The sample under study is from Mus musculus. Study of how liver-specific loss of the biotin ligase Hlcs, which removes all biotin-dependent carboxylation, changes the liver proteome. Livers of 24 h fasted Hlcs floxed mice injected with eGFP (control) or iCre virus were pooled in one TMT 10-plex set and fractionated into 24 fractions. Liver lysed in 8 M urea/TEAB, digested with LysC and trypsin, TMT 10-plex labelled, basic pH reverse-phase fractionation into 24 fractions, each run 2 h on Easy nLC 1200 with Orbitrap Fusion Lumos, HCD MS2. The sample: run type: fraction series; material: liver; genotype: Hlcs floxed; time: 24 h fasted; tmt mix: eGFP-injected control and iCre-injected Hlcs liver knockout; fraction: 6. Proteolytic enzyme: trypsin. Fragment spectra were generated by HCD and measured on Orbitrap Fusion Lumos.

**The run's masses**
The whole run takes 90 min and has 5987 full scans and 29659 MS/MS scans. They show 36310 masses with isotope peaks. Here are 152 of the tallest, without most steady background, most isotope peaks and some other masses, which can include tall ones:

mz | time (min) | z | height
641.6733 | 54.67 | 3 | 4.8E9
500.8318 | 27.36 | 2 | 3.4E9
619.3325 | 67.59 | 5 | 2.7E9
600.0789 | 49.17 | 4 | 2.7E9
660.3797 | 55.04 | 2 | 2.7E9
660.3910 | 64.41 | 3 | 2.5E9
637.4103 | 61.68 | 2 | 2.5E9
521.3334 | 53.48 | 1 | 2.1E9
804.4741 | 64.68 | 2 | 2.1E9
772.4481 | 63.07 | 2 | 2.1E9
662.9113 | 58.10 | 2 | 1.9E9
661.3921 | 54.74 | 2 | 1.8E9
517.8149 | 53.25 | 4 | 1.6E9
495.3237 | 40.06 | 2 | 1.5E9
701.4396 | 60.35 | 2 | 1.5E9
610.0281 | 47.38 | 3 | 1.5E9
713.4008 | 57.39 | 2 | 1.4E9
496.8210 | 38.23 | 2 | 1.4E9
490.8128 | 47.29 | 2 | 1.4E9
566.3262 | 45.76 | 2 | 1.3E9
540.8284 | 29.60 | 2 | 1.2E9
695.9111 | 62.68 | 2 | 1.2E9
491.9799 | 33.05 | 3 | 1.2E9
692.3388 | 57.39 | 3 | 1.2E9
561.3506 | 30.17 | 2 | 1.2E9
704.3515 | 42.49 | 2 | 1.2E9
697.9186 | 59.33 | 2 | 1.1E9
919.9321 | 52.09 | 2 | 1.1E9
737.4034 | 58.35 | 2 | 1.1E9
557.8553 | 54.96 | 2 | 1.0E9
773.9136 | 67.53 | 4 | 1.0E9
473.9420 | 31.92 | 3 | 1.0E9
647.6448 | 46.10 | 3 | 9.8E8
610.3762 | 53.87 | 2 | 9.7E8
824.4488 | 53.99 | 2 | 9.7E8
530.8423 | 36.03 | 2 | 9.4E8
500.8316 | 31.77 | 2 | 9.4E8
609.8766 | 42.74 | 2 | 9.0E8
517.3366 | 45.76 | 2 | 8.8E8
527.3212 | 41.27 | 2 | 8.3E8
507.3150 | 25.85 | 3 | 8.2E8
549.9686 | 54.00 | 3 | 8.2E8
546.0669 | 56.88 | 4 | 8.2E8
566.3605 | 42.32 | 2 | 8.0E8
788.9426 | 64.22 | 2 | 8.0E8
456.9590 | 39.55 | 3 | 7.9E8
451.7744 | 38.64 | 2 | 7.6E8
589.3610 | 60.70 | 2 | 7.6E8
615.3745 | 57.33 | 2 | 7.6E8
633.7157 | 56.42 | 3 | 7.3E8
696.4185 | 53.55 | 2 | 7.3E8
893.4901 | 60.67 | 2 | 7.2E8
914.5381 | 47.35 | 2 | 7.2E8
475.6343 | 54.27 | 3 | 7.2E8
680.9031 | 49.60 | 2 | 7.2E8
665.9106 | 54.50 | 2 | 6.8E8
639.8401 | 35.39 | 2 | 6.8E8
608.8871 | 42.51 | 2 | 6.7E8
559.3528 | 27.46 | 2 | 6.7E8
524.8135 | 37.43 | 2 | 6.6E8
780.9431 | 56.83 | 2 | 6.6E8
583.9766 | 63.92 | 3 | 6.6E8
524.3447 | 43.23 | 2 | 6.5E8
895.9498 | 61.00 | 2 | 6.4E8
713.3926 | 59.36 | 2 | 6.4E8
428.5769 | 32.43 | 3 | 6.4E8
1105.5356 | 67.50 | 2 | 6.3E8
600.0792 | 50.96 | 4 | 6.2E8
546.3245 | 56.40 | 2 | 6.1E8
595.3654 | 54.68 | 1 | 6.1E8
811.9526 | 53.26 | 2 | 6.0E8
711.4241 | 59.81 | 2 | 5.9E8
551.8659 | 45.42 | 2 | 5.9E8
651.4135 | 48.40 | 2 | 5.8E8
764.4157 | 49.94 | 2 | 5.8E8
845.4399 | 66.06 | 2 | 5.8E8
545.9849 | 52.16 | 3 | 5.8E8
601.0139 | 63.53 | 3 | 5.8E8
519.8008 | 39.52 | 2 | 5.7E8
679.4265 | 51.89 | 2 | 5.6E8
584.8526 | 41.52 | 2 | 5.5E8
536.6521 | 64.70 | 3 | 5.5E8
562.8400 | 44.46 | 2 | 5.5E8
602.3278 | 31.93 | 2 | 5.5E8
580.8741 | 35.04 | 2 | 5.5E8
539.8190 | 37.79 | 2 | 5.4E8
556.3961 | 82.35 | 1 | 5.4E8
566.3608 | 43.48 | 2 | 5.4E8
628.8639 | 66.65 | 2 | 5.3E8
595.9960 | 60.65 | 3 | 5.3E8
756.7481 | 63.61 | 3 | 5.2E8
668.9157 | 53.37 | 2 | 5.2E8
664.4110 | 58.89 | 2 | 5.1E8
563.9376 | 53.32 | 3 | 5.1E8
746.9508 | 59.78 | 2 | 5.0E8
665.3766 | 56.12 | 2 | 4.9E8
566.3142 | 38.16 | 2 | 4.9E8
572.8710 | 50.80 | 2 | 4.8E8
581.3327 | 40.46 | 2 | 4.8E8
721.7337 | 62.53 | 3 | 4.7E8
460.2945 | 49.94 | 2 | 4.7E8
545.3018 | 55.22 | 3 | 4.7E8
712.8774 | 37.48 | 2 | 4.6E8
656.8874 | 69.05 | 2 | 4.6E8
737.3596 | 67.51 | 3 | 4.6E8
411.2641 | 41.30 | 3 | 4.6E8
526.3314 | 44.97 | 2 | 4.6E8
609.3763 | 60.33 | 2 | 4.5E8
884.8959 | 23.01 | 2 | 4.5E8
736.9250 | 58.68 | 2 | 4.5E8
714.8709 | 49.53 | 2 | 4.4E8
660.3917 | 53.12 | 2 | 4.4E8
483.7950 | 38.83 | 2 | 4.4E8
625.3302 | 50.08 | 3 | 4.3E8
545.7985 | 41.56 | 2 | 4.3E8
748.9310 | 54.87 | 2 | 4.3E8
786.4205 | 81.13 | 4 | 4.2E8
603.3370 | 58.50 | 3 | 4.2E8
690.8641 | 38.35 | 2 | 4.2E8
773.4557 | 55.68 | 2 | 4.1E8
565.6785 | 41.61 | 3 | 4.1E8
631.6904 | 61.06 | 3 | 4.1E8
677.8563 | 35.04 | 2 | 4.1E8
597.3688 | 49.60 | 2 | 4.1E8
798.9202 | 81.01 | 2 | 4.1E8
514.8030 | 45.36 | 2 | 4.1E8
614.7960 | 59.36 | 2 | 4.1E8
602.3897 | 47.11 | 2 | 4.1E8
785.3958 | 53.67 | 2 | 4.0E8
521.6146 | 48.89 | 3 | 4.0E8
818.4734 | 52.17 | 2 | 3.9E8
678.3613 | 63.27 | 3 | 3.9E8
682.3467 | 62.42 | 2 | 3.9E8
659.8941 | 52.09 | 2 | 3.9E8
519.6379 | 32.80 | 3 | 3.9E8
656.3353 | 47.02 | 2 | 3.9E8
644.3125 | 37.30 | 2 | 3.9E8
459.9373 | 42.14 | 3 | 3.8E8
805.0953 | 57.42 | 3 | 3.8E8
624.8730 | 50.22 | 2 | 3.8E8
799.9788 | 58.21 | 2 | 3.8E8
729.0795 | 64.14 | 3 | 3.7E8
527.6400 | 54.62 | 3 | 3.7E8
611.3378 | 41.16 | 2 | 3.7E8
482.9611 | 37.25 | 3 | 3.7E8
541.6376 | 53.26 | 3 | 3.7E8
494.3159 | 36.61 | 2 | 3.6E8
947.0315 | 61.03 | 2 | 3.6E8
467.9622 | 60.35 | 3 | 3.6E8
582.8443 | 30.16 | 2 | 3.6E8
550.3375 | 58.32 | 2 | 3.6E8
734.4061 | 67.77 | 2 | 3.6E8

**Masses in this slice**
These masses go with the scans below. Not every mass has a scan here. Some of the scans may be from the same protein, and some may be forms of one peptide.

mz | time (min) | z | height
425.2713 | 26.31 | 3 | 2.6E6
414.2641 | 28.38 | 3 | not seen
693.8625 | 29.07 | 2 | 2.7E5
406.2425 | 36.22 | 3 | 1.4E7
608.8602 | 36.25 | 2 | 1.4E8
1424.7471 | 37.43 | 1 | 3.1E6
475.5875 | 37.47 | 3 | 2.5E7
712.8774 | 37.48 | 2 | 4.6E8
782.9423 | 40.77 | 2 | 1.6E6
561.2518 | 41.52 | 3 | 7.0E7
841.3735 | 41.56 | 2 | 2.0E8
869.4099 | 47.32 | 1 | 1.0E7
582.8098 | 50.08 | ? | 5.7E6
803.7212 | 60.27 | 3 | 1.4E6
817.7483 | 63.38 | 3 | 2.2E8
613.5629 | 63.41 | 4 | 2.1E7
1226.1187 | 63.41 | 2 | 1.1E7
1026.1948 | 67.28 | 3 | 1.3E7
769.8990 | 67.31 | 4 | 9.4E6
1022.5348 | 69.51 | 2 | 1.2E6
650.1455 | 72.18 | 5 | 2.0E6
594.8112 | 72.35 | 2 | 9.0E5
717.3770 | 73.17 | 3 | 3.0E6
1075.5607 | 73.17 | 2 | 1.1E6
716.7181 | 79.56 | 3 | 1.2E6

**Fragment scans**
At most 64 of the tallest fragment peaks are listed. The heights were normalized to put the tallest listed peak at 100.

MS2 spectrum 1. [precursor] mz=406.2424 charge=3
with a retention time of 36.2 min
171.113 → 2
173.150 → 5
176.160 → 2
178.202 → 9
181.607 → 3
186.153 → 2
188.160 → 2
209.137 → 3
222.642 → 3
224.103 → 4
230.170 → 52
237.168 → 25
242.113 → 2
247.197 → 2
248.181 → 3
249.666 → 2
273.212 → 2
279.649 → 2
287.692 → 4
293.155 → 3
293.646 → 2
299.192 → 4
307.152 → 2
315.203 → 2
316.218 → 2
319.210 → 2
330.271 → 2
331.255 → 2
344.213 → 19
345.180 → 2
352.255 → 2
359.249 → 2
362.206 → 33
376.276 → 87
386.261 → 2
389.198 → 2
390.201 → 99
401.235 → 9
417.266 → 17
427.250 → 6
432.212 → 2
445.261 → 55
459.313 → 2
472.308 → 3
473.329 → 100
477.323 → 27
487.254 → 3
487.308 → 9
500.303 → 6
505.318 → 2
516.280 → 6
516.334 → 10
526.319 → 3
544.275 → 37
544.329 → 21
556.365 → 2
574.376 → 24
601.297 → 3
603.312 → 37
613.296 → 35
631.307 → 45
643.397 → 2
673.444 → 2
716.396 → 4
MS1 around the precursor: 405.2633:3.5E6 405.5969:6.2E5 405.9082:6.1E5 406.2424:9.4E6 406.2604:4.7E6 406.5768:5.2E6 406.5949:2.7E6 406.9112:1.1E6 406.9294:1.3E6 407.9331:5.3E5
Likeliest peptide: [+229.1629]-C[+57.0215]PGSLPK[+229.1629] (confidence 0.99)
Source protein: Homogentisate 1,2-dioxygenase (Hgd, O09173)
Fragment matches:
y(1)	376.276
y(2)	473.329
y(2)++	237.168
y(4)	673.444
b(1)	390.201
b(2)	487.254
b(3)	544.275
b(4)	631.307
y(1)-NH3	359.249
b(4)-H2O	613.296
a(1)	362.206
a(3)	516.280
a(4)	603.312
internal-PGS-H2O	224.103
internal-PGS	242.113
tag ion	230.170

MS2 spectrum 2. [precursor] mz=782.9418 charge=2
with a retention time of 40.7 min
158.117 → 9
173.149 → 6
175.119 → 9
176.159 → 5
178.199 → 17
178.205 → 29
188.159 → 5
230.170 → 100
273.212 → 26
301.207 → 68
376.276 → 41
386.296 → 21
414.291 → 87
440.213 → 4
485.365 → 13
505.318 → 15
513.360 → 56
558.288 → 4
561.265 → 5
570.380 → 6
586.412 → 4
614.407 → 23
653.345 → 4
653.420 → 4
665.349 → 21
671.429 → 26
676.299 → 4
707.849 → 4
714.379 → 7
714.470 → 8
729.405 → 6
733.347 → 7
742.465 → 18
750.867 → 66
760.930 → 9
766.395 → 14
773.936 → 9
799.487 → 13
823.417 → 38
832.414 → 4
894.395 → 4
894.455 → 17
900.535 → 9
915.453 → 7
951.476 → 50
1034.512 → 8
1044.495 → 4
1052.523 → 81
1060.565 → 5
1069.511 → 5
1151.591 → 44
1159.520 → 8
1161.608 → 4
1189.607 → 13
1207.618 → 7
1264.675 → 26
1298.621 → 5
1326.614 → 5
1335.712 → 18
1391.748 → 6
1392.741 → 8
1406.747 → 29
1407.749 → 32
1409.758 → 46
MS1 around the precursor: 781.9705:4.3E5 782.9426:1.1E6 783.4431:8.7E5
Likeliest peptide: [+229.1629]-ALVTGAGTC[+57.0215]EK[+229.1629] (confidence 0.99)
Source protein: Insulin-like growth factor-binding protein 2 (Igfbp2, P47877)
Fragment matches:
y(1)	376.276
y(2)	505.318
y(3)	665.349
y(4)	766.395
y(5)	823.417
y(6)	894.455
y(7)	951.476
y(8)	1052.523
y(9)	1151.591
y(10)	1264.675
b(1)	301.207
b(2)	414.291
b(3)	513.360
b(4)	614.407
b(5)	671.429
b(6)	742.465
b(7)	799.487
b(8)	900.535
b(9)	1060.565
b(10)	1189.607
y(8)-H2O	1034.512
b(5)-H2O	653.420
a(1)	273.212
a(2)	386.296
a(3)	485.365
a(4)	586.412
a(6)	714.470
a(10)	1161.608
p-H2O++	773.936
tag ion	230.170

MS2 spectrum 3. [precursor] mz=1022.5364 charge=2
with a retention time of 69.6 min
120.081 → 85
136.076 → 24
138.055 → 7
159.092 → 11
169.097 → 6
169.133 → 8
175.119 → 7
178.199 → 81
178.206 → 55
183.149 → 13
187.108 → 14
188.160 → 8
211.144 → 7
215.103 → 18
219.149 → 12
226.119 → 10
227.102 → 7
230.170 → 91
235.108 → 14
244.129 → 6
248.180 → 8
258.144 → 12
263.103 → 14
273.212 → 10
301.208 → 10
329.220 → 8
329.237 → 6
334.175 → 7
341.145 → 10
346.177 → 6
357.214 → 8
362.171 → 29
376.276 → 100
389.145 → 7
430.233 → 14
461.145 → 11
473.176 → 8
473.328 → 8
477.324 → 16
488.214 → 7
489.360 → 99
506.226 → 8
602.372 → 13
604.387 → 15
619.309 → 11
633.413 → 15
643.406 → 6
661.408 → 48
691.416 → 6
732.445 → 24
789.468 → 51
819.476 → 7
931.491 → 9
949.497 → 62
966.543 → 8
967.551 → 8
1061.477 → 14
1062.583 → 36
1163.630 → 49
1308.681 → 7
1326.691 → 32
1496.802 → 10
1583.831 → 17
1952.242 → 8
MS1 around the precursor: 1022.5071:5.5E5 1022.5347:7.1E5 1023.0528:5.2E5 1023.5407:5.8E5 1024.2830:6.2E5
Likeliest peptide: VDFVSGLYTLC[+57.0215]GAGDIK[+229.1629] (confidence 0.99)
Source protein: Homogentisate 1,2-dioxygenase (Hgd, O09173)
Fragment matches:
y(1)	376.276
y(2)	489.360
y(3)	604.387
y(4)	661.408
y(5)	732.445
y(6)	789.468
y(7)	949.497
y(8)	1062.583
y(9)	1163.630
y(10)	1326.691
y(12)	1496.802
y(13)	1583.831
b(2)	215.103
b(3)	362.171
y(7)-H2O	931.491
y(10)-H2O	1308.681
a(2)	187.108
a(3)	334.175
internal-VSG-H2O	226.119
internal-DF-CO	235.108
internal-VSG	244.129
internal-SGL	258.144
internal-DF	263.103
internal-VSGL	357.214
immonium F	120.081
immonium Y	136.076
tag ion	230.170

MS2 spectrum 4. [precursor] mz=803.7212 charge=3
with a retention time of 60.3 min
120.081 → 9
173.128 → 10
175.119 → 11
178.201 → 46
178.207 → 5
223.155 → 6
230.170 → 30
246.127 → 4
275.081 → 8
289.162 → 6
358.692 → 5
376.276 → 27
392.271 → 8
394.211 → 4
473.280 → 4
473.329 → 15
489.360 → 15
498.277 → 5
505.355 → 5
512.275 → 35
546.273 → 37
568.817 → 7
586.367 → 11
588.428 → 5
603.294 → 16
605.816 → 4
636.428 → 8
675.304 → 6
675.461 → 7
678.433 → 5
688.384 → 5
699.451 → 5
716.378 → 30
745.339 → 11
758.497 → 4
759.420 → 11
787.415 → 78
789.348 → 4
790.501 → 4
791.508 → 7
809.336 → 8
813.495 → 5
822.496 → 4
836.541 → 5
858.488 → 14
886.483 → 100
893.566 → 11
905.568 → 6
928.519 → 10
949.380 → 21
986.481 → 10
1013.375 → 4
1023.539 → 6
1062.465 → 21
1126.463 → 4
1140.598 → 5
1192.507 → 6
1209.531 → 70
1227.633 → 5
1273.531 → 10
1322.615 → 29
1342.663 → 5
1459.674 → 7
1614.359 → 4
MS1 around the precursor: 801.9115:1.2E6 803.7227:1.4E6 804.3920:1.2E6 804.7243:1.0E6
Likeliest peptide: [+229.1629]-SNN[+0.9840]GLAVHIFLC[+57.0215]NSSM[+15.9949]ENR (confidence 0.95) / [+229.1629]-SN[+0.9840]NGLAVHIFLC[+57.0215]NSSM[+15.9949]ENR (confidence 0.05)
Same sequence; the site is what is uncertain.
Source protein: Homogentisate 1,2-dioxygenase (Hgd, O09173)
Fragment matches (top candidate):
y(1)	175.119
y(2)	289.162
y(8)	1013.375
y(9)	1126.463
y(10)	1273.531
b(3)	546.273
b(4)	603.294
b(5)	716.378
b(6)	787.415
b(7)	886.483
b(8)	1023.539
b(8)++	512.275
b(9)++	568.817
y(6)-CH4SO	675.304
y(7)-CH4SO	789.348
y(8)-CH4SO	949.380
y(9)-CH4SO	1062.465
y(10)-CH4SO	1209.531
y(11)-CH4SO	1322.615
y(12)-CH4SO	1459.674
a(5)	688.384
a(6)	759.420
a(7)	858.488
immonium F	120.081
tag ion	230.170

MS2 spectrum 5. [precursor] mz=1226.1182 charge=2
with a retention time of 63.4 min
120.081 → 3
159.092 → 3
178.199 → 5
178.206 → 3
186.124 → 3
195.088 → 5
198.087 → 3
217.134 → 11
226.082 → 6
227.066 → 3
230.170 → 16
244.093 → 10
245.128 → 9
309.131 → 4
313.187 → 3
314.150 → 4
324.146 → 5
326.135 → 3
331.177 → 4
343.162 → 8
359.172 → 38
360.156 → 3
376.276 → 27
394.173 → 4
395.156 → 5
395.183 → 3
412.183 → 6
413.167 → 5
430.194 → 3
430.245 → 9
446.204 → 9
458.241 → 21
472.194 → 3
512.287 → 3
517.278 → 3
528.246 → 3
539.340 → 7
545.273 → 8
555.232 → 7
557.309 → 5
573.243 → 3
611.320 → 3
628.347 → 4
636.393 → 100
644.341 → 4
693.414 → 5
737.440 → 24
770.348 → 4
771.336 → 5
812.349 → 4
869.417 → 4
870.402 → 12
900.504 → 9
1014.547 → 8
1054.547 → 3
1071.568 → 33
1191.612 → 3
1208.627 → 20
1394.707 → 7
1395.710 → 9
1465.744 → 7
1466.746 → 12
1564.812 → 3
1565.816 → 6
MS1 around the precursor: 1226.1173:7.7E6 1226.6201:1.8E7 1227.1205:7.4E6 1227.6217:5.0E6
Likeliest peptide: QDVSPFNVVAWHGNYTPYK[+229.1629] (confidence 0.99)
Source protein: Homogentisate 1,2-dioxygenase (Hgd, O09173)
Fragment matches:
y(1)	376.276
y(2)	539.340
y(3)	636.393
y(4)	737.440
y(5)	900.504
y(6)	1014.547
y(7)	1071.568
y(8)	1208.627
y(9)	1394.707
y(10)	1465.744
y(11)	1564.812
b(2)	244.093
b(3)	343.162
b(4)	430.194
y(7)-NH3	1054.547
y(8)-NH3	1191.612
b(2)-H2O	226.082
b(2)-NH3	227.066
b(3)-NH3	326.135
b(4)-H2O	412.183
b(4)-NH3	413.167
b(7)-H2O	770.348
b(7)-NH3	771.336
b(8)-H2O	869.417
b(8)-NH3	870.402
internal-HG	195.088
internal-PF-CO	217.134
internal-PF	245.128
internal-HGN	309.131
internal-NVV	313.187
internal-WH	324.146
internal-PFN	359.172
internal-AWH	395.183
internal-SPFN	446.204
internal-PFNV	458.241
internal-HGNY	472.194
internal-PFNVV	557.309
internal-PFNVVA	628.347
immonium F	120.081
immonium W	159.092
tag ion	230.170
y(9) iso1	1395.710
y(10) iso1	1466.746
y(11) iso1	1565.816

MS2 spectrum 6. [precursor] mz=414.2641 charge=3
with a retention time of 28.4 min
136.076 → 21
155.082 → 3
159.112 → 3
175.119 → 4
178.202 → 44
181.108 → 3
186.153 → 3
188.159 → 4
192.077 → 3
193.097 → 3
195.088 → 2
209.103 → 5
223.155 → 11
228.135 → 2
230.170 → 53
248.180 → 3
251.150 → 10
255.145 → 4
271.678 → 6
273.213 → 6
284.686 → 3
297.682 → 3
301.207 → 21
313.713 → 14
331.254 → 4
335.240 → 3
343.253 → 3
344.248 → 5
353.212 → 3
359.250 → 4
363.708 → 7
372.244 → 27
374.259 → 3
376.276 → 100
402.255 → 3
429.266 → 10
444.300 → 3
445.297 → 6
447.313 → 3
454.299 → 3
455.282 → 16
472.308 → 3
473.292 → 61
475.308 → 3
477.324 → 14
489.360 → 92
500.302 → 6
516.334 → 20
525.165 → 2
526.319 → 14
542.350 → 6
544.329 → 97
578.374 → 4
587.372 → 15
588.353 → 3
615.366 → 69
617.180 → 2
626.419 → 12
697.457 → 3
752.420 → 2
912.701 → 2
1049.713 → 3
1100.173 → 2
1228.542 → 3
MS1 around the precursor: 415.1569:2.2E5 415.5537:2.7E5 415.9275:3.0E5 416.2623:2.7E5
Likeliest peptide: [+229.1629]-AATAAHLK[+229.1629] (confidence 0.99)
Source protein: E3 ubiquitin-protein ligase UBR3 (Ubr3, Q5U430)
Fragment matches:
y(1)	376.276
y(2)	489.360
y(3)	626.419
y(3)++	313.713
y(4)	697.457
b(1)	301.207
b(2)	372.244
b(3)	473.292
b(4)	544.329
b(5)	615.366
b(6)	752.420
y(1)-NH3	359.250
b(3)-H2O	455.282
b(4)-H2O	526.319
a(1)	273.213
a(2)	344.248
a(3)	445.297
a(4)	516.334
a(5)	587.372
internal-AH-CO	181.108
internal-AH	209.103
internal-HL-CO	223.155
internal-HL	251.150
tag ion	230.170

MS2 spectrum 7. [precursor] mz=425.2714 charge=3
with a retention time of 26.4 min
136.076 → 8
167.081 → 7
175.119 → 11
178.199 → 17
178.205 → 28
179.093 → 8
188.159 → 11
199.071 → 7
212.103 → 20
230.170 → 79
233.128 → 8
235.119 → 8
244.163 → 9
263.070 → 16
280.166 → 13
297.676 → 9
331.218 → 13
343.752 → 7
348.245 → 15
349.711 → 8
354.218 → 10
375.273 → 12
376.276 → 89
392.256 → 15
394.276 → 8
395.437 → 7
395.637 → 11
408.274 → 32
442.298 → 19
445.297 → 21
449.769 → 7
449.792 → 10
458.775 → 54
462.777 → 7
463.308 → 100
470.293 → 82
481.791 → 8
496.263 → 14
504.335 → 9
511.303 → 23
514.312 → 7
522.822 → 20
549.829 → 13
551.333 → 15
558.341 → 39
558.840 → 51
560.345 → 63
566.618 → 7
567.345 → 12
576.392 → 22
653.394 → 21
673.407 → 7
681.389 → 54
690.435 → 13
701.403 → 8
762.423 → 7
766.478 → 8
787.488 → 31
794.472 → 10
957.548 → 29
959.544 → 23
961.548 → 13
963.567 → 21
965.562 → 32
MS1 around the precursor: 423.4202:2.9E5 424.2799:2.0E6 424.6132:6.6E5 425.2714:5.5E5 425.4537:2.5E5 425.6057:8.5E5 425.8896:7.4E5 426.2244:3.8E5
Likeliest peptide: [+229.1629]-TRPNLSK[+229.1629] (confidence 0.99)
Source protein: NEDD8-activating enzyme E1 catalytic subunit (Uba3, Q8C878)
Fragment matches:
y(1)	376.276
y(2)	463.308
y(3)	576.392
y(4)	690.435
y(5)	787.488
b(1)	331.218
b(2)++	244.163
b(4)++	349.711
b(6)++	449.769
y(2)-H2O	445.297
y(4)-NH3	673.407
b(2)-NH3	470.293
b(3)-NH3	567.345
b(4)-NH3	681.389
b(5)-NH3	794.472
tag ion	230.170

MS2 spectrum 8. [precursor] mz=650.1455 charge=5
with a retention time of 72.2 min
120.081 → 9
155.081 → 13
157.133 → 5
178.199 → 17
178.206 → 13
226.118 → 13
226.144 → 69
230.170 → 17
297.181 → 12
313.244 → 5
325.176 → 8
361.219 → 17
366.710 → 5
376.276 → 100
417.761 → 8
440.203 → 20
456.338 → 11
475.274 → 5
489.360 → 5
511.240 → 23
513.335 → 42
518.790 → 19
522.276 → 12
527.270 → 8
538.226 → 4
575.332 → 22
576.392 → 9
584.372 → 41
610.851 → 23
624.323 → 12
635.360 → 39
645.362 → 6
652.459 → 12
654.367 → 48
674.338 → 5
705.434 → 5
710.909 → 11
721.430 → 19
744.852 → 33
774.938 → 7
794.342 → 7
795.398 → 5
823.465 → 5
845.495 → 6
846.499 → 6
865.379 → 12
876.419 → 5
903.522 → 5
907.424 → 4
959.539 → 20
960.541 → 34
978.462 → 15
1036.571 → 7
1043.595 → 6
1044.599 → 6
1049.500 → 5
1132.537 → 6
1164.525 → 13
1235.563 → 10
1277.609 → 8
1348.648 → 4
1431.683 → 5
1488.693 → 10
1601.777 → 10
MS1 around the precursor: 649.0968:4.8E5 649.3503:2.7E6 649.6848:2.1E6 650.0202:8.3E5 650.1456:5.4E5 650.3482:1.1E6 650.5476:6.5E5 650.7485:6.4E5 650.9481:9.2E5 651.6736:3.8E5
Likeliest peptide: no reliable match

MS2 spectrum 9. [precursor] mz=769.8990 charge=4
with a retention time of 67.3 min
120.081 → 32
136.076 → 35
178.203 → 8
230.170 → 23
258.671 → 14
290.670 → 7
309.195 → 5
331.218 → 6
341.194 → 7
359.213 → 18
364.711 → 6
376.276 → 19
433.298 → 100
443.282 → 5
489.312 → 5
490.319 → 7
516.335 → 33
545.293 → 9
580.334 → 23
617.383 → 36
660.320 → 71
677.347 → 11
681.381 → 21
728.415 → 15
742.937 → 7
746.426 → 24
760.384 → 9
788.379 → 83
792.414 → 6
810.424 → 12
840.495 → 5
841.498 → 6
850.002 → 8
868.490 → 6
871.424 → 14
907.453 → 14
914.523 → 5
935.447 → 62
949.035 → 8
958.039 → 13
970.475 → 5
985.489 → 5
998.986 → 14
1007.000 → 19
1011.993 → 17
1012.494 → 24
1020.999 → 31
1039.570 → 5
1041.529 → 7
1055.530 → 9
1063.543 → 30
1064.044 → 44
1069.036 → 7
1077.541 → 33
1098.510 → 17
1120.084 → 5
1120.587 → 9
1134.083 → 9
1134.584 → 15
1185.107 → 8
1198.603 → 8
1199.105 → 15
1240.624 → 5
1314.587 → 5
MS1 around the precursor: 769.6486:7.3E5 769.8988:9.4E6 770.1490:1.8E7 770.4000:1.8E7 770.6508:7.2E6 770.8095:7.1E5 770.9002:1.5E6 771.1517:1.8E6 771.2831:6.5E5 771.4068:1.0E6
Likeliest peptide: [+229.1629]-EWDQFYSETLGRPTTLIETM[+15.9949]GK[+229.1629] (confidence 0.99)
Source protein: UDP-glucuronosyltransferase (Ugt2b35, Q8BJL9)
Fragment matches:
y(1)	376.276
y(2)	433.298
y(3)	580.334
y(3)++	290.670
y(4)	681.381
y(4)++	341.194
y(5)	810.424
y(11)++	746.426
b(1)	359.213
b(2)	545.293
b(3)	660.320
b(4)	788.379
b(5)	935.447
b(6)	1098.510
b(8)	1314.587
b(12)++	871.424
b(14)++	970.475
b(15)++	1020.999
b(16)++	1077.541
b(17)++	1134.083
b(18)++	1198.603
y(3)-CH4SO	516.335
y(3)-CH4SO++	258.671
y(4)-CH4SO	617.383
y(4)-CH4SO++	309.195
y(5)-H2O	792.414
b(15)-H2O++	1011.993
b(15)-NH3++	1012.494
b(16)-NH3++	1069.036
b(19)-NH3++	1240.624
a(1)	331.218
a(4)	760.384
a(5)	907.453
immonium F	120.081
immonium Y	136.076
tag ion	230.170
b(17)++ iso1	1134.584
b(18)++ iso1	1199.105

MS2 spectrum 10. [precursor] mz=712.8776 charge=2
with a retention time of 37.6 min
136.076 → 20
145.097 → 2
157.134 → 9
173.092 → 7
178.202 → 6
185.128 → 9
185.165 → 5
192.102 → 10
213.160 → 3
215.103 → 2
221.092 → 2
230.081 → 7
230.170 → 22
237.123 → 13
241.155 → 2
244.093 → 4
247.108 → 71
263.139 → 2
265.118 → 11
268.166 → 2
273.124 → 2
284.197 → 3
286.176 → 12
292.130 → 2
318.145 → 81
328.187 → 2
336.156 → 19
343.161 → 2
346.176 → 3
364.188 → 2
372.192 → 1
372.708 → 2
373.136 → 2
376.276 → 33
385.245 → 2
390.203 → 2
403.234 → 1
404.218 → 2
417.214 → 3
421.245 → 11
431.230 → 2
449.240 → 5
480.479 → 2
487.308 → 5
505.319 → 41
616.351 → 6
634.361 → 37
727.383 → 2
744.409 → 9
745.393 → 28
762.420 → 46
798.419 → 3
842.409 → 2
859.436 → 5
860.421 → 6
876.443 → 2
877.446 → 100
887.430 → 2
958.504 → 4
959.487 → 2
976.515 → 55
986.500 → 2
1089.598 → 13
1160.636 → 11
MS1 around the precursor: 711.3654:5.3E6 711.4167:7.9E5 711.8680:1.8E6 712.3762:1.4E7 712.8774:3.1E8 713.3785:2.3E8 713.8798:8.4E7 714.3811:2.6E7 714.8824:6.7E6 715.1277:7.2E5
Likeliest peptide: YTALVDQEEK[+229.1629] (confidence 0.99)
Source protein: ATP synthase peripheral stalk subunit d, mitochondrial (Atp5pd, Q9DCX2)
Fragment matches:
y(1)	376.276
y(2)	505.319
y(3)	634.361
y(4)	762.420
y(5)	877.446
y(6)	976.515
y(7)	1089.598
y(8)	1160.636
b(2)	265.118
b(3)	336.156
b(4)	449.240
y(2)-H2O	487.308
y(3)-H2O	616.351
y(4)-H2O	744.409
y(4)-NH3	745.393
y(5)-H2O	859.436
y(5)-NH3	860.421
y(6)-H2O	958.504
y(6)-NH3	959.487
b(2)-H2O	247.108
b(3)-H2O	318.145
b(4)-H2O	431.230
a(2)	237.123
a(4)	421.245
internal-TA-CO	145.097
internal-AL-CO	157.134
internal-TA	173.092
internal-AL	185.128
internal-LV-CO	185.165
internal-LV	213.160
internal-VD	215.103
internal-DQ	244.093
internal-TAL-H2O	268.166
internal-ALV	284.197
internal-TAL	286.176
internal-LVD	328.187
internal-VDQ	343.161
internal-DQE	373.136
internal-TALV	385.245
immonium Y	136.076
tag ion	230.170

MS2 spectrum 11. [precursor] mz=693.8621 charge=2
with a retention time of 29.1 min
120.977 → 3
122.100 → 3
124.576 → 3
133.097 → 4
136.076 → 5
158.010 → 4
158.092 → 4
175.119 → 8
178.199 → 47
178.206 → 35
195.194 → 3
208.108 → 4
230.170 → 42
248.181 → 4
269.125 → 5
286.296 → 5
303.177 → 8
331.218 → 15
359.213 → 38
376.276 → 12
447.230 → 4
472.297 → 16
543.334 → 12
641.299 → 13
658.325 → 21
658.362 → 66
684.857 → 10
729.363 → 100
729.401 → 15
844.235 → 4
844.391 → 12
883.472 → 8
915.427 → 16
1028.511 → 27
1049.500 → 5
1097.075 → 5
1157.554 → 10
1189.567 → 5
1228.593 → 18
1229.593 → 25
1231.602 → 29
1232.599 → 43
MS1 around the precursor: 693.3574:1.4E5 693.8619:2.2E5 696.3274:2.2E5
Likeliest peptide: [+229.1629]-ELADAPGGGGGTR (confidence 0.99)
Source protein: Scaffold attachment factor B2 (Safb2, Q80YR5)
Fragment matches:
y(1)	175.119
y(5)	447.230
y(8)	658.325
y(9)	729.363
y(10)	844.391
y(11)	915.427
y(12)	1028.511
b(1)	359.213
b(2)	472.297
b(3)	543.334
b(4)	658.362
b(5)	729.401
b(7)	883.472
y(1)-NH3	158.092
y(8)-NH3	641.299
a(1)	331.218
p-H2O++	684.857
internal-PGGG	269.125
tag ion	230.170

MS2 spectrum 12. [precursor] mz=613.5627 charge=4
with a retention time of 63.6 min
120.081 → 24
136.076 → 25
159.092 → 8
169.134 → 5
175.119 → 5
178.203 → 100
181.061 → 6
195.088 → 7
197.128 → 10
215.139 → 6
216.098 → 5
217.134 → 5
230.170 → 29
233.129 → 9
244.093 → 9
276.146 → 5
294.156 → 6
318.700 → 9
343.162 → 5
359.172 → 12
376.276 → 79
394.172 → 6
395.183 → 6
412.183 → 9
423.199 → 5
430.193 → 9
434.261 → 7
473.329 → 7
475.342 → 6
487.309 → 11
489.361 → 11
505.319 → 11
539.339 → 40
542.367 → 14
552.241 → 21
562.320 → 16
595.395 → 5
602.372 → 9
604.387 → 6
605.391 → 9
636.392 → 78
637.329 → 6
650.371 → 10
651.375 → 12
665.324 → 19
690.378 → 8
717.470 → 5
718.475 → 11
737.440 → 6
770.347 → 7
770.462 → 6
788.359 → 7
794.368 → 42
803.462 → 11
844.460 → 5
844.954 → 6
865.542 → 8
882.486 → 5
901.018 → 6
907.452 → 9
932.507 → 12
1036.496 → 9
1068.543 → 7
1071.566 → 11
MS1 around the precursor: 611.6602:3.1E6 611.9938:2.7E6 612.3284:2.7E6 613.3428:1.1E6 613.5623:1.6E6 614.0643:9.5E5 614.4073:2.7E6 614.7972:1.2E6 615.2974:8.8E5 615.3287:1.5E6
Same neutral mass as scan 5, at another charge and at about the same time. Shared peaks include scan 5's b(2), b(3), b(4), y(1), y(2), y(3), y(4) and y(7).
Likeliest peptide: QDVSPFNVVAWHGNYTPYK[+229.1629] (confidence 0.99)
Source protein: Homogentisate 1,2-dioxygenase (Hgd, O09173)
Fragment matches:
y(1)	376.276
y(2)	539.339
y(3)	636.392
y(3)++	318.700
y(4)	737.440
y(7)	1071.566
b(2)	244.093
b(3)	343.162
b(4)	430.193
b(7)	788.359
y(5)-H2O	882.486
b(4)-H2O	412.183
b(7)-H2O	770.347
a(2)	216.098
internal-PFN	359.172
internal-AWH	395.183
immonium F	120.081
immonium Y	136.076
immonium W	159.092
tag ion	230.170

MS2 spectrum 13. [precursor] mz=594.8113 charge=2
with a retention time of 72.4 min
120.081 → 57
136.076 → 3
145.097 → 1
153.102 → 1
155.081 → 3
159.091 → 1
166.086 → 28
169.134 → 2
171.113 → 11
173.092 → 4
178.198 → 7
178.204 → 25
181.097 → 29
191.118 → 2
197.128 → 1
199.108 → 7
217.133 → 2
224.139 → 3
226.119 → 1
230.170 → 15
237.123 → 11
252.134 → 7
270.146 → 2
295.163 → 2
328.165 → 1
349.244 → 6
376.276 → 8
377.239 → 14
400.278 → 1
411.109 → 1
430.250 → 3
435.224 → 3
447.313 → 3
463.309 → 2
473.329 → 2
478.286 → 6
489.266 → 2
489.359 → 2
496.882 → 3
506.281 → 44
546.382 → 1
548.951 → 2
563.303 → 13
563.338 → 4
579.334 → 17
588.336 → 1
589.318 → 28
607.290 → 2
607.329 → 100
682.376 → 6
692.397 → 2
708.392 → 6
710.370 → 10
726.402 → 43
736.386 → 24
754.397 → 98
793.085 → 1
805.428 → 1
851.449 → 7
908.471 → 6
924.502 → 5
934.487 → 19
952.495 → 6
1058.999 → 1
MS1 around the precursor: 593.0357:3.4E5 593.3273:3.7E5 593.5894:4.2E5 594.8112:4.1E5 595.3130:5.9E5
Likeliest peptide: [+229.1629]-FETFPTAF (confidence 0.99)
Source protein: UDP-glucuronosyltransferase (Ugt2b35, Q8BJL9)
Fragment matches:
y(1)	166.086
y(2)	237.123
y(4)	435.224
b(1)	377.239
b(2)	506.281
b(3)	607.329
b(4)	754.397
b(5)	851.449
b(6)	952.495
b(3)-H2O	589.318
b(4)-H2O	736.386
b(6)-H2O	934.487
a(1)	349.244
a(2)	478.286
a(3)	579.334
a(4)	726.402
a(6)	924.502
internal-TA-CO	145.097
internal-TA-H2O	155.081
internal-PT-CO	171.113
internal-TA	173.092
internal-PT-H2O	181.097
internal-PT	199.108
internal-PTA-H2O	252.134
internal-PTA	270.146
immonium F	120.081
tag ion	230.170

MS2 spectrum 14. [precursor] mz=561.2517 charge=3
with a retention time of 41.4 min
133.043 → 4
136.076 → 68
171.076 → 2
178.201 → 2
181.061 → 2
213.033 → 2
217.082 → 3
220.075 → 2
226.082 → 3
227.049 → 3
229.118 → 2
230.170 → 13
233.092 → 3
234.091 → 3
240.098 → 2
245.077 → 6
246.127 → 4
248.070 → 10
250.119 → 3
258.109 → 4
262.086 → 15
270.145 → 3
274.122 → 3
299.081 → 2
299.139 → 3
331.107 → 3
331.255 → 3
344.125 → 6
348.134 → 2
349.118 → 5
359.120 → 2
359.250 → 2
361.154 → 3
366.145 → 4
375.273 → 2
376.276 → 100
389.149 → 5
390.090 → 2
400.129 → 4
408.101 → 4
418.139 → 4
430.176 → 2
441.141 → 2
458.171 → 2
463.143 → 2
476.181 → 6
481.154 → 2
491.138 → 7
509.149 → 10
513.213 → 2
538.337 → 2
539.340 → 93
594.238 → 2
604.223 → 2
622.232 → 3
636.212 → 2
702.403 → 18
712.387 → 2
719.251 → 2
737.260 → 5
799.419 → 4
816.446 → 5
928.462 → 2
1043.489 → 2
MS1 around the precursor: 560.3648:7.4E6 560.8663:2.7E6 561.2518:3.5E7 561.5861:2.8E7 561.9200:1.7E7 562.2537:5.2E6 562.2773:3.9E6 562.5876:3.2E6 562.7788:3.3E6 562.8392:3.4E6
Likeliest peptide: TC[+57.0215]SC[+57.0215]LDENYYK[+229.1629] (confidence 0.99)
Source protein: Homogentisate 1,2-dioxygenase (Hgd, O09173)
Fragment matches:
y(1)	376.276
y(2)	539.340
y(3)	702.403
y(4)	816.446
b(2)	262.086
b(3)	349.118
b(4)	509.149
b(5)	622.232
b(6)	737.260
y(1)-NH3	359.250
y(4)-NH3	799.419
y(5)-NH3	928.462
y(6)-NH3	1043.489
b(3)-H2O	331.107
b(4)-H2O	491.138
b(5)-H2O	604.223
b(6)-H2O	719.251
a(2)	234.091
a(4)	481.154
a(5)	594.238
internal-DE-CO	217.082
internal-C[+57.0215]S-CO	220.075
internal-LD	229.118
internal-DE	245.077
internal-C[+57.0215]L-CO	246.127
internal-C[+57.0215]S	248.070
internal-C[+57.0215]L	274.122
internal-DEN	359.120
internal-SC[+57.0215]L	361.154
internal-C[+57.0215]LD	389.149
internal-C[+57.0215]SC[+57.0215]-H2O	390.090
internal-C[+57.0215]SC[+57.0215]	408.101
internal-SC[+57.0215]LD	476.181
immonium C(cam)	133.043
immonium Y	136.076
tag ion	230.170

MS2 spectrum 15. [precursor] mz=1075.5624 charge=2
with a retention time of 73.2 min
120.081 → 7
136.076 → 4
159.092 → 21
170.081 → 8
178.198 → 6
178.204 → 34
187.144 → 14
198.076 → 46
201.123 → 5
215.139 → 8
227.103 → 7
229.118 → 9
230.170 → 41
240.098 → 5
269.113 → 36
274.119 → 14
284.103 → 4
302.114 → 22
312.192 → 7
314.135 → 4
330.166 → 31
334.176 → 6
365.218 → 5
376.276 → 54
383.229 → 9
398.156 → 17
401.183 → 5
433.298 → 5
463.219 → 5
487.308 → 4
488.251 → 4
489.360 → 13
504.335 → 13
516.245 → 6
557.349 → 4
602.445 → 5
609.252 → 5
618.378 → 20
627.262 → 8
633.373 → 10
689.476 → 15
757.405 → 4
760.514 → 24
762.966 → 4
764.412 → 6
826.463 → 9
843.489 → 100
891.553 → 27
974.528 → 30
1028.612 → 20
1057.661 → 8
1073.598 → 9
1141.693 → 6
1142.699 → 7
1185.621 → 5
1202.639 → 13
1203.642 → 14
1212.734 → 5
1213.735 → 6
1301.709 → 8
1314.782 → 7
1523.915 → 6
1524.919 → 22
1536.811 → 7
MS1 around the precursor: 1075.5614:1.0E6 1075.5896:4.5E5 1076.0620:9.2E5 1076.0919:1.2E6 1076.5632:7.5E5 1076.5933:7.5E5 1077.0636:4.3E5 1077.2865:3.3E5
Likeliest peptide: TIDWVSFVEVMPQNQK[+229.1629] (confidence 0.99)
Source protein: ATP synthase peripheral stalk subunit d, mitochondrial (Atp5pd, Q9DCX2)
Fragment matches:
y(1)	376.276
y(2)	504.335
y(3)	618.378
y(5)	843.489
y(6)	974.528
y(7)	1073.598
y(8)	1202.639
y(9)	1301.709
b(2)	215.139
b(3)	330.166
b(4)	516.245
y(2)-NH3	487.308
y(5)-NH3	826.463
y(8)-NH3	1185.621
a(2)	187.144
a(4)	488.251
internal-VSF	334.176
internal-DWV	401.183
internal-SFVE	463.219
immonium F	120.081
immonium W	159.092
tag ion	230.170
y(8) iso1	1203.642

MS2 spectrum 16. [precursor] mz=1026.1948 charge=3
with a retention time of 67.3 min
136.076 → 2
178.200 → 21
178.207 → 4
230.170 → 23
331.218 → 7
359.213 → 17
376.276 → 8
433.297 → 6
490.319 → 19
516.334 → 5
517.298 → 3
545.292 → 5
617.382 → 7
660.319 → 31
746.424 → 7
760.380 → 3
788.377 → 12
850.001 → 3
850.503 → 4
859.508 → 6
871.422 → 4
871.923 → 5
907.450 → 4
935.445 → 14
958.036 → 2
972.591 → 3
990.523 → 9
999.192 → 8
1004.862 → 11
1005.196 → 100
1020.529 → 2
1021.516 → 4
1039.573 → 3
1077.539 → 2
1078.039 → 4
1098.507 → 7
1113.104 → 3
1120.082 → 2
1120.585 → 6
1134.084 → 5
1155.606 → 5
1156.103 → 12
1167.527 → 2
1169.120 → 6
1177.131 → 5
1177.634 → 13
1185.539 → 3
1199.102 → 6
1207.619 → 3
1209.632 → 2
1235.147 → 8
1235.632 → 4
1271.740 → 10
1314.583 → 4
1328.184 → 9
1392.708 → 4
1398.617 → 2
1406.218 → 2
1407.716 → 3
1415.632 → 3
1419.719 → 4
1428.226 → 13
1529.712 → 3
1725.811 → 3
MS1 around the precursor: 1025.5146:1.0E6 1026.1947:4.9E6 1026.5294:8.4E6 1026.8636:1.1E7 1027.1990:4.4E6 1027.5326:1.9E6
Same neutral mass as scan 9, at another charge and at about the same time. The peaks in common include scan 9's b(6), b(8), b(12)++, b(16)++, b(17)++, y(1), y(2) and y(11)++.
Likeliest peptide: [+229.1629]-EWDQFYSETLGRPTTLIETM[+15.9949]GK[+229.1629] (confidence 0.99)
Source protein: UDP-glucuronosyltransferase (Ugt2b35, Q8BJL9)
Fragment matches:
y(1)	376.276
y(2)	433.297
y(11)++	746.424
b(1)	359.213
b(2)	545.292
b(3)	660.319
b(4)	788.377
b(5)	935.445
b(6)	1098.507
b(7)	1185.539
b(8)	1314.583
b(9)	1415.632
b(12)++	871.422
b(16)++	1077.539
b(17)++	1134.084
y(3)-CH4SO	516.334
y(4)-CH4SO	617.382
y(6)-CH4SO	859.508
y(7)-CH4SO	972.591
y(10)-CH4SO	1271.740
b(7)-H2O	1167.527
b(9)-NH3	1398.617
a(1)	331.218
a(2)	517.298
a(4)	760.380
a(5)	907.450
p-CH4SO+++	1004.862
immonium Y	136.076
tag ion	230.170
b(12)++ iso1	871.923
b(16)++ iso1	1078.039

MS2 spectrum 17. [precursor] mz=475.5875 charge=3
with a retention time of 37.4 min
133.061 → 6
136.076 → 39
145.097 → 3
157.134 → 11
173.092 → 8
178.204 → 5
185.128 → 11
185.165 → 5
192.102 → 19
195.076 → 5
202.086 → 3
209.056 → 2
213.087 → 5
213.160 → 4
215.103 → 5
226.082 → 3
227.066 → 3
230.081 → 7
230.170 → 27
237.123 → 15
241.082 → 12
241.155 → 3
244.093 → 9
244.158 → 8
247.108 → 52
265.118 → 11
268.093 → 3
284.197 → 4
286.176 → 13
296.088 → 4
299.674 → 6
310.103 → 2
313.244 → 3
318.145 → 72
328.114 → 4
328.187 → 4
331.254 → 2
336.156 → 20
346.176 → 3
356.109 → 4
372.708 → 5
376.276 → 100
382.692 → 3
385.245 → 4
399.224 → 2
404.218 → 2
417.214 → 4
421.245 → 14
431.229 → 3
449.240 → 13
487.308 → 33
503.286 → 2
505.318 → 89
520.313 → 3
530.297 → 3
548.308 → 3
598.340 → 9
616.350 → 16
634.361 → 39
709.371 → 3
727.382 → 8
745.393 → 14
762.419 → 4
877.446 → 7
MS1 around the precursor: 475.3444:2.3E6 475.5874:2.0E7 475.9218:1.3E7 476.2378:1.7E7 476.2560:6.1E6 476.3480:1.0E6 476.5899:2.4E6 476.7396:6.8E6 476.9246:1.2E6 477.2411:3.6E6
Same neutral mass as scan 10, in a different charge state and at about the same time. Recurring here: scan 10's b(2), b(3), b(4), y(1), y(2), y(3), y(4) and y(5).
Likeliest peptide: YTALVDQEEK[+229.1629] (confidence 0.99)
Source protein: ATP synthase peripheral stalk subunit d, mitochondrial (Atp5pd, Q9DCX2)
Fragment matches:
y(1)	376.276
y(2)	505.318
y(3)	634.361
y(4)	762.419
y(5)	877.446
b(2)	265.118
b(3)	336.156
b(4)	449.240
b(5)	548.308
y(2)-H2O	487.308
y(2)-H2O++	244.158
y(3)-H2O	616.350
y(4)-NH3	745.393
y(4)-H2O++	372.708
b(2)-H2O	247.108
b(3)-H2O	318.145
b(4)-H2O	431.229
b(5)-H2O	530.297
a(2)	237.123
a(4)	421.245
a(5)	520.313
internal-TA-CO	145.097
internal-AL-CO	157.134
internal-TA	173.092
internal-AL	185.128
internal-LV-CO	185.165
internal-LV	213.160
internal-VD	215.103
internal-DQ	244.093
internal-ALV	284.197
internal-TAL	286.176
internal-LVD	328.187
internal-TALV	385.245
internal-ALVD	399.224
immonium Y	136.076
tag ion	230.170

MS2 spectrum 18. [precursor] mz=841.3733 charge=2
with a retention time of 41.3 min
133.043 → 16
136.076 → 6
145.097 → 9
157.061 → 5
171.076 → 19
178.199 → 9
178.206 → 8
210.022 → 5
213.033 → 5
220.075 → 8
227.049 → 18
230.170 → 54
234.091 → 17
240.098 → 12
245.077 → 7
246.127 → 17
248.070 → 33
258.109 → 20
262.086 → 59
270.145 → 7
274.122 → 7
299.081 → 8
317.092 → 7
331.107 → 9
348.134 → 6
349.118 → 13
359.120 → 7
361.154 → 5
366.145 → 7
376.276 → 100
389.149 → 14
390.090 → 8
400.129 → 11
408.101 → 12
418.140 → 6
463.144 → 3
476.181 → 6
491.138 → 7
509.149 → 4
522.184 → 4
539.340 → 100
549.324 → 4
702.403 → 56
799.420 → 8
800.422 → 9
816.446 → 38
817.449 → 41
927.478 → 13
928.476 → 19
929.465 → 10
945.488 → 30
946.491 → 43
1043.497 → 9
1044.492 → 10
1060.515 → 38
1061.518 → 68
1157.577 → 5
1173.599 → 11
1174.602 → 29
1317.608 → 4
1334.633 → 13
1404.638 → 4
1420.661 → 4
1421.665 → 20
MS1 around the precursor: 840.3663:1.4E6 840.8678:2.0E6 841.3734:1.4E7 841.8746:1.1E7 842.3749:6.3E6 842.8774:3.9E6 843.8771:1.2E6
The same neutral mass as scan 14, at another charge and at about the same time. Recurring here: scan 14's b(2), b(3), b(4), y(1), y(2), y(3) and y(4).
Likeliest peptide: TC[+57.0215]SC[+57.0215]LDENYYK[+229.1629] (confidence 0.99)
Source protein: Homogentisate 1,2-dioxygenase (Hgd, O09173)
Fragment matches:
y(1)	376.276
y(2)	539.340
y(3)	702.403
y(4)	816.446
y(5)	945.488
y(6)	1060.515
y(7)	1173.599
y(9)	1420.661
b(2)	262.086
b(3)	349.118
b(4)	509.149
y(4)-NH3	799.420
y(5)-H2O	927.478
y(6)-NH3	1043.497
b(3)-H2O	331.107
b(4)-H2O	491.138
a(2)	234.091
internal-C[+57.0215]S-CO	220.075
internal-DE	245.077
internal-C[+57.0215]L-CO	246.127
internal-C[+57.0215]S	248.070
internal-C[+57.0215]L	274.122
internal-DEN	359.120
internal-SC[+57.0215]L	361.154
internal-C[+57.0215]LD	389.149
internal-C[+57.0215]SC[+57.0215]-H2O	390.090
internal-C[+57.0215]SC[+57.0215]	408.101
internal-SC[+57.0215]LD	476.181
internal-DENY	522.184
immonium C(cam)	133.043
immonium Y	136.076
tag ion	230.170
y(6)-NH3 iso1	1044.492

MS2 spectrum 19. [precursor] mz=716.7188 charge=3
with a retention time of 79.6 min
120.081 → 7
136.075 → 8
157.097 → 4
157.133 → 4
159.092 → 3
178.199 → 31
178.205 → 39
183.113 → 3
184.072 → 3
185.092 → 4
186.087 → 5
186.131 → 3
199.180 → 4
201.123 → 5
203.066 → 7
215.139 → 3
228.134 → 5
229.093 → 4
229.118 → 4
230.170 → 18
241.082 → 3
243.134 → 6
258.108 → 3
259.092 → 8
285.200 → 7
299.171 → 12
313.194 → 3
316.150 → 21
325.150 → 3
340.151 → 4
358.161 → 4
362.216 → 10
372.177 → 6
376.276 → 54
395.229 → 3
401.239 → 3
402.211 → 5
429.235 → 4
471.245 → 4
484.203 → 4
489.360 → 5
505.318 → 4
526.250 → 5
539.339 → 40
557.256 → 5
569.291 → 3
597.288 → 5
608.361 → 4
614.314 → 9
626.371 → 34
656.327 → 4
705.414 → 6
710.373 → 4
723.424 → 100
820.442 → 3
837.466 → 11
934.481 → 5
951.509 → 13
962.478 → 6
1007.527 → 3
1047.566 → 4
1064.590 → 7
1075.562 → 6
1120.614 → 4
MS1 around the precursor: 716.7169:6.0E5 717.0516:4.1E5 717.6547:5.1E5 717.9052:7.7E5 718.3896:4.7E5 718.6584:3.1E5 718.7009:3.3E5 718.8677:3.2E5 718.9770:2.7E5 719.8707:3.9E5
Likeliest peptide: SDLLNALEEVINNPSYK[+229.1629] (confidence 0.99)
Source protein: UDP-glucuronosyltransferase (Ugt2b35, Q8BJL9)
Fragment matches:
y(1)	376.276
y(2)	539.339
y(3)	626.371
y(4)	723.424
y(4)++	362.216
y(5)	837.466
y(6)	951.509
y(7)	1064.590
b(2)	203.066
b(3)	316.150
b(4)	429.235
b(6)	614.314
y(3)-H2O	608.361
y(4)-H2O	705.414
y(5)-NH3	820.442
y(6)-NH3	934.481
y(7)-NH3	1047.566
b(5)-NH3	526.250
b(6)-NH3	597.288
b(7)-NH3	710.373
a(4)	401.239
internal-PS-CO	157.097
internal-PS	185.092
internal-NA	186.087
internal-DL-CO	201.123
internal-LE-CO	215.139
internal-LN	228.134
internal-NN	229.093
internal-DL	229.118
internal-EE-H2O	241.082
internal-LE	243.134
internal-EE	259.092
internal-LNA	299.171
internal-EEV-H2O	340.151
internal-EEV	358.161
internal-LEE	372.177
internal-LEEV	471.245
immonium Y	136.075
tag ion	230.170

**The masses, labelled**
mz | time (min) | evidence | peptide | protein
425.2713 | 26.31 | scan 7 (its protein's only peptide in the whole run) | [+229.1629]-TRPNLSK[+229.1629] | Uba3 (rests on one peptide)
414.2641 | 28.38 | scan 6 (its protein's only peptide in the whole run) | [+229.1629]-AATAAHLK[+229.1629] | Ubr3 (rests on one peptide)
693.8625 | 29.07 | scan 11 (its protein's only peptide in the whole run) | [+229.1629]-ELADAPGGGGGTR | Safb2 (rests on one peptide)
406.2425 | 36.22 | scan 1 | [+229.1629]-C[+57.0215]PGSLPK[+229.1629] | Hgd
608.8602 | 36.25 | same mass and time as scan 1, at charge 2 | [+229.1629]-C[+57.0215]PGSLPK[+229.1629] | Hgd
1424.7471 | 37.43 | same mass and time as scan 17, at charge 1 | YTALVDQEEK[+229.1629] | Atp5pd
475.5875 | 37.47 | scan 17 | YTALVDQEEK[+229.1629] | Atp5pd
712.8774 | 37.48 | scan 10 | YTALVDQEEK[+229.1629] | Atp5pd
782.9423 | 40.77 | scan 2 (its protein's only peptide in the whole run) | [+229.1629]-ALVTGAGTC[+57.0215]EK[+229.1629] | Igfbp2 (rests on one peptide)
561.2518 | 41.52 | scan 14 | TC[+57.0215]SC[+57.0215]LDENYYK[+229.1629] | Hgd
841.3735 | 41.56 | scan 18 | TC[+57.0215]SC[+57.0215]LDENYYK[+229.1629] | Hgd
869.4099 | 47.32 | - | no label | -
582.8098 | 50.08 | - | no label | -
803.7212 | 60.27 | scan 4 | [+229.1629]-SNN[+0.9840]GLAVHIFLC[+57.0215]NSSM[+15.9949]ENR (site uncertain) | Hgd
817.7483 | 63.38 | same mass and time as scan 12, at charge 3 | QDVSPFNVVAWHGNYTPYK[+229.1629] | Hgd
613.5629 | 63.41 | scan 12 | QDVSPFNVVAWHGNYTPYK[+229.1629] | Hgd
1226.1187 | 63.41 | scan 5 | QDVSPFNVVAWHGNYTPYK[+229.1629] | Hgd
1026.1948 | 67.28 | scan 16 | [+229.1629]-EWDQFYSETLGRPTTLIETM[+15.9949]GK[+229.1629] | Ugt2b35
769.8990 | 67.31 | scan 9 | [+229.1629]-EWDQFYSETLGRPTTLIETM[+15.9949]GK[+229.1629] | Ugt2b35
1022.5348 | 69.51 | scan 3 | VDFVSGLYTLC[+57.0215]GAGDIK[+229.1629] | Hgd
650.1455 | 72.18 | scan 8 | no label | -
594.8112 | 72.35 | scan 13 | [+229.1629]-FETFPTAF | Ugt2b35
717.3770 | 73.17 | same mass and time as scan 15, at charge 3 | TIDWVSFVEVMPQNQK[+229.1629] | Atp5pd
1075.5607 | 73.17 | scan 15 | TIDWVSFVEVMPQNQK[+229.1629] | Atp5pd
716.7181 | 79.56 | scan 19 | SDLLNALEEVINNPSYK[+229.1629] | Ugt2b35

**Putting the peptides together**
- Scans 1, 3, 4, 5, 12, 14 and 18: 5 peptides of Homogentisate 1,2-dioxygenase (Hgd, O09173). These scans cover residues 21-27, 110-145, 258-276 and 415-425 of its 445 residues.
- Scans 9, 13, 16 and 19: 3 peptides of UDP-glucuronosyltransferase (Ugt2b35, Q8BJL9). These scans cover residues 74-81, 231-252 and 423-439 of its 529 residues.
- Scans 10, 15 and 17: 2 peptides of ATP synthase peripheral stalk subunit d, mitochondrial (Atp5pd, Q9DCX2). These scans cover residues 10-25 and 86-95 of its 161 residues.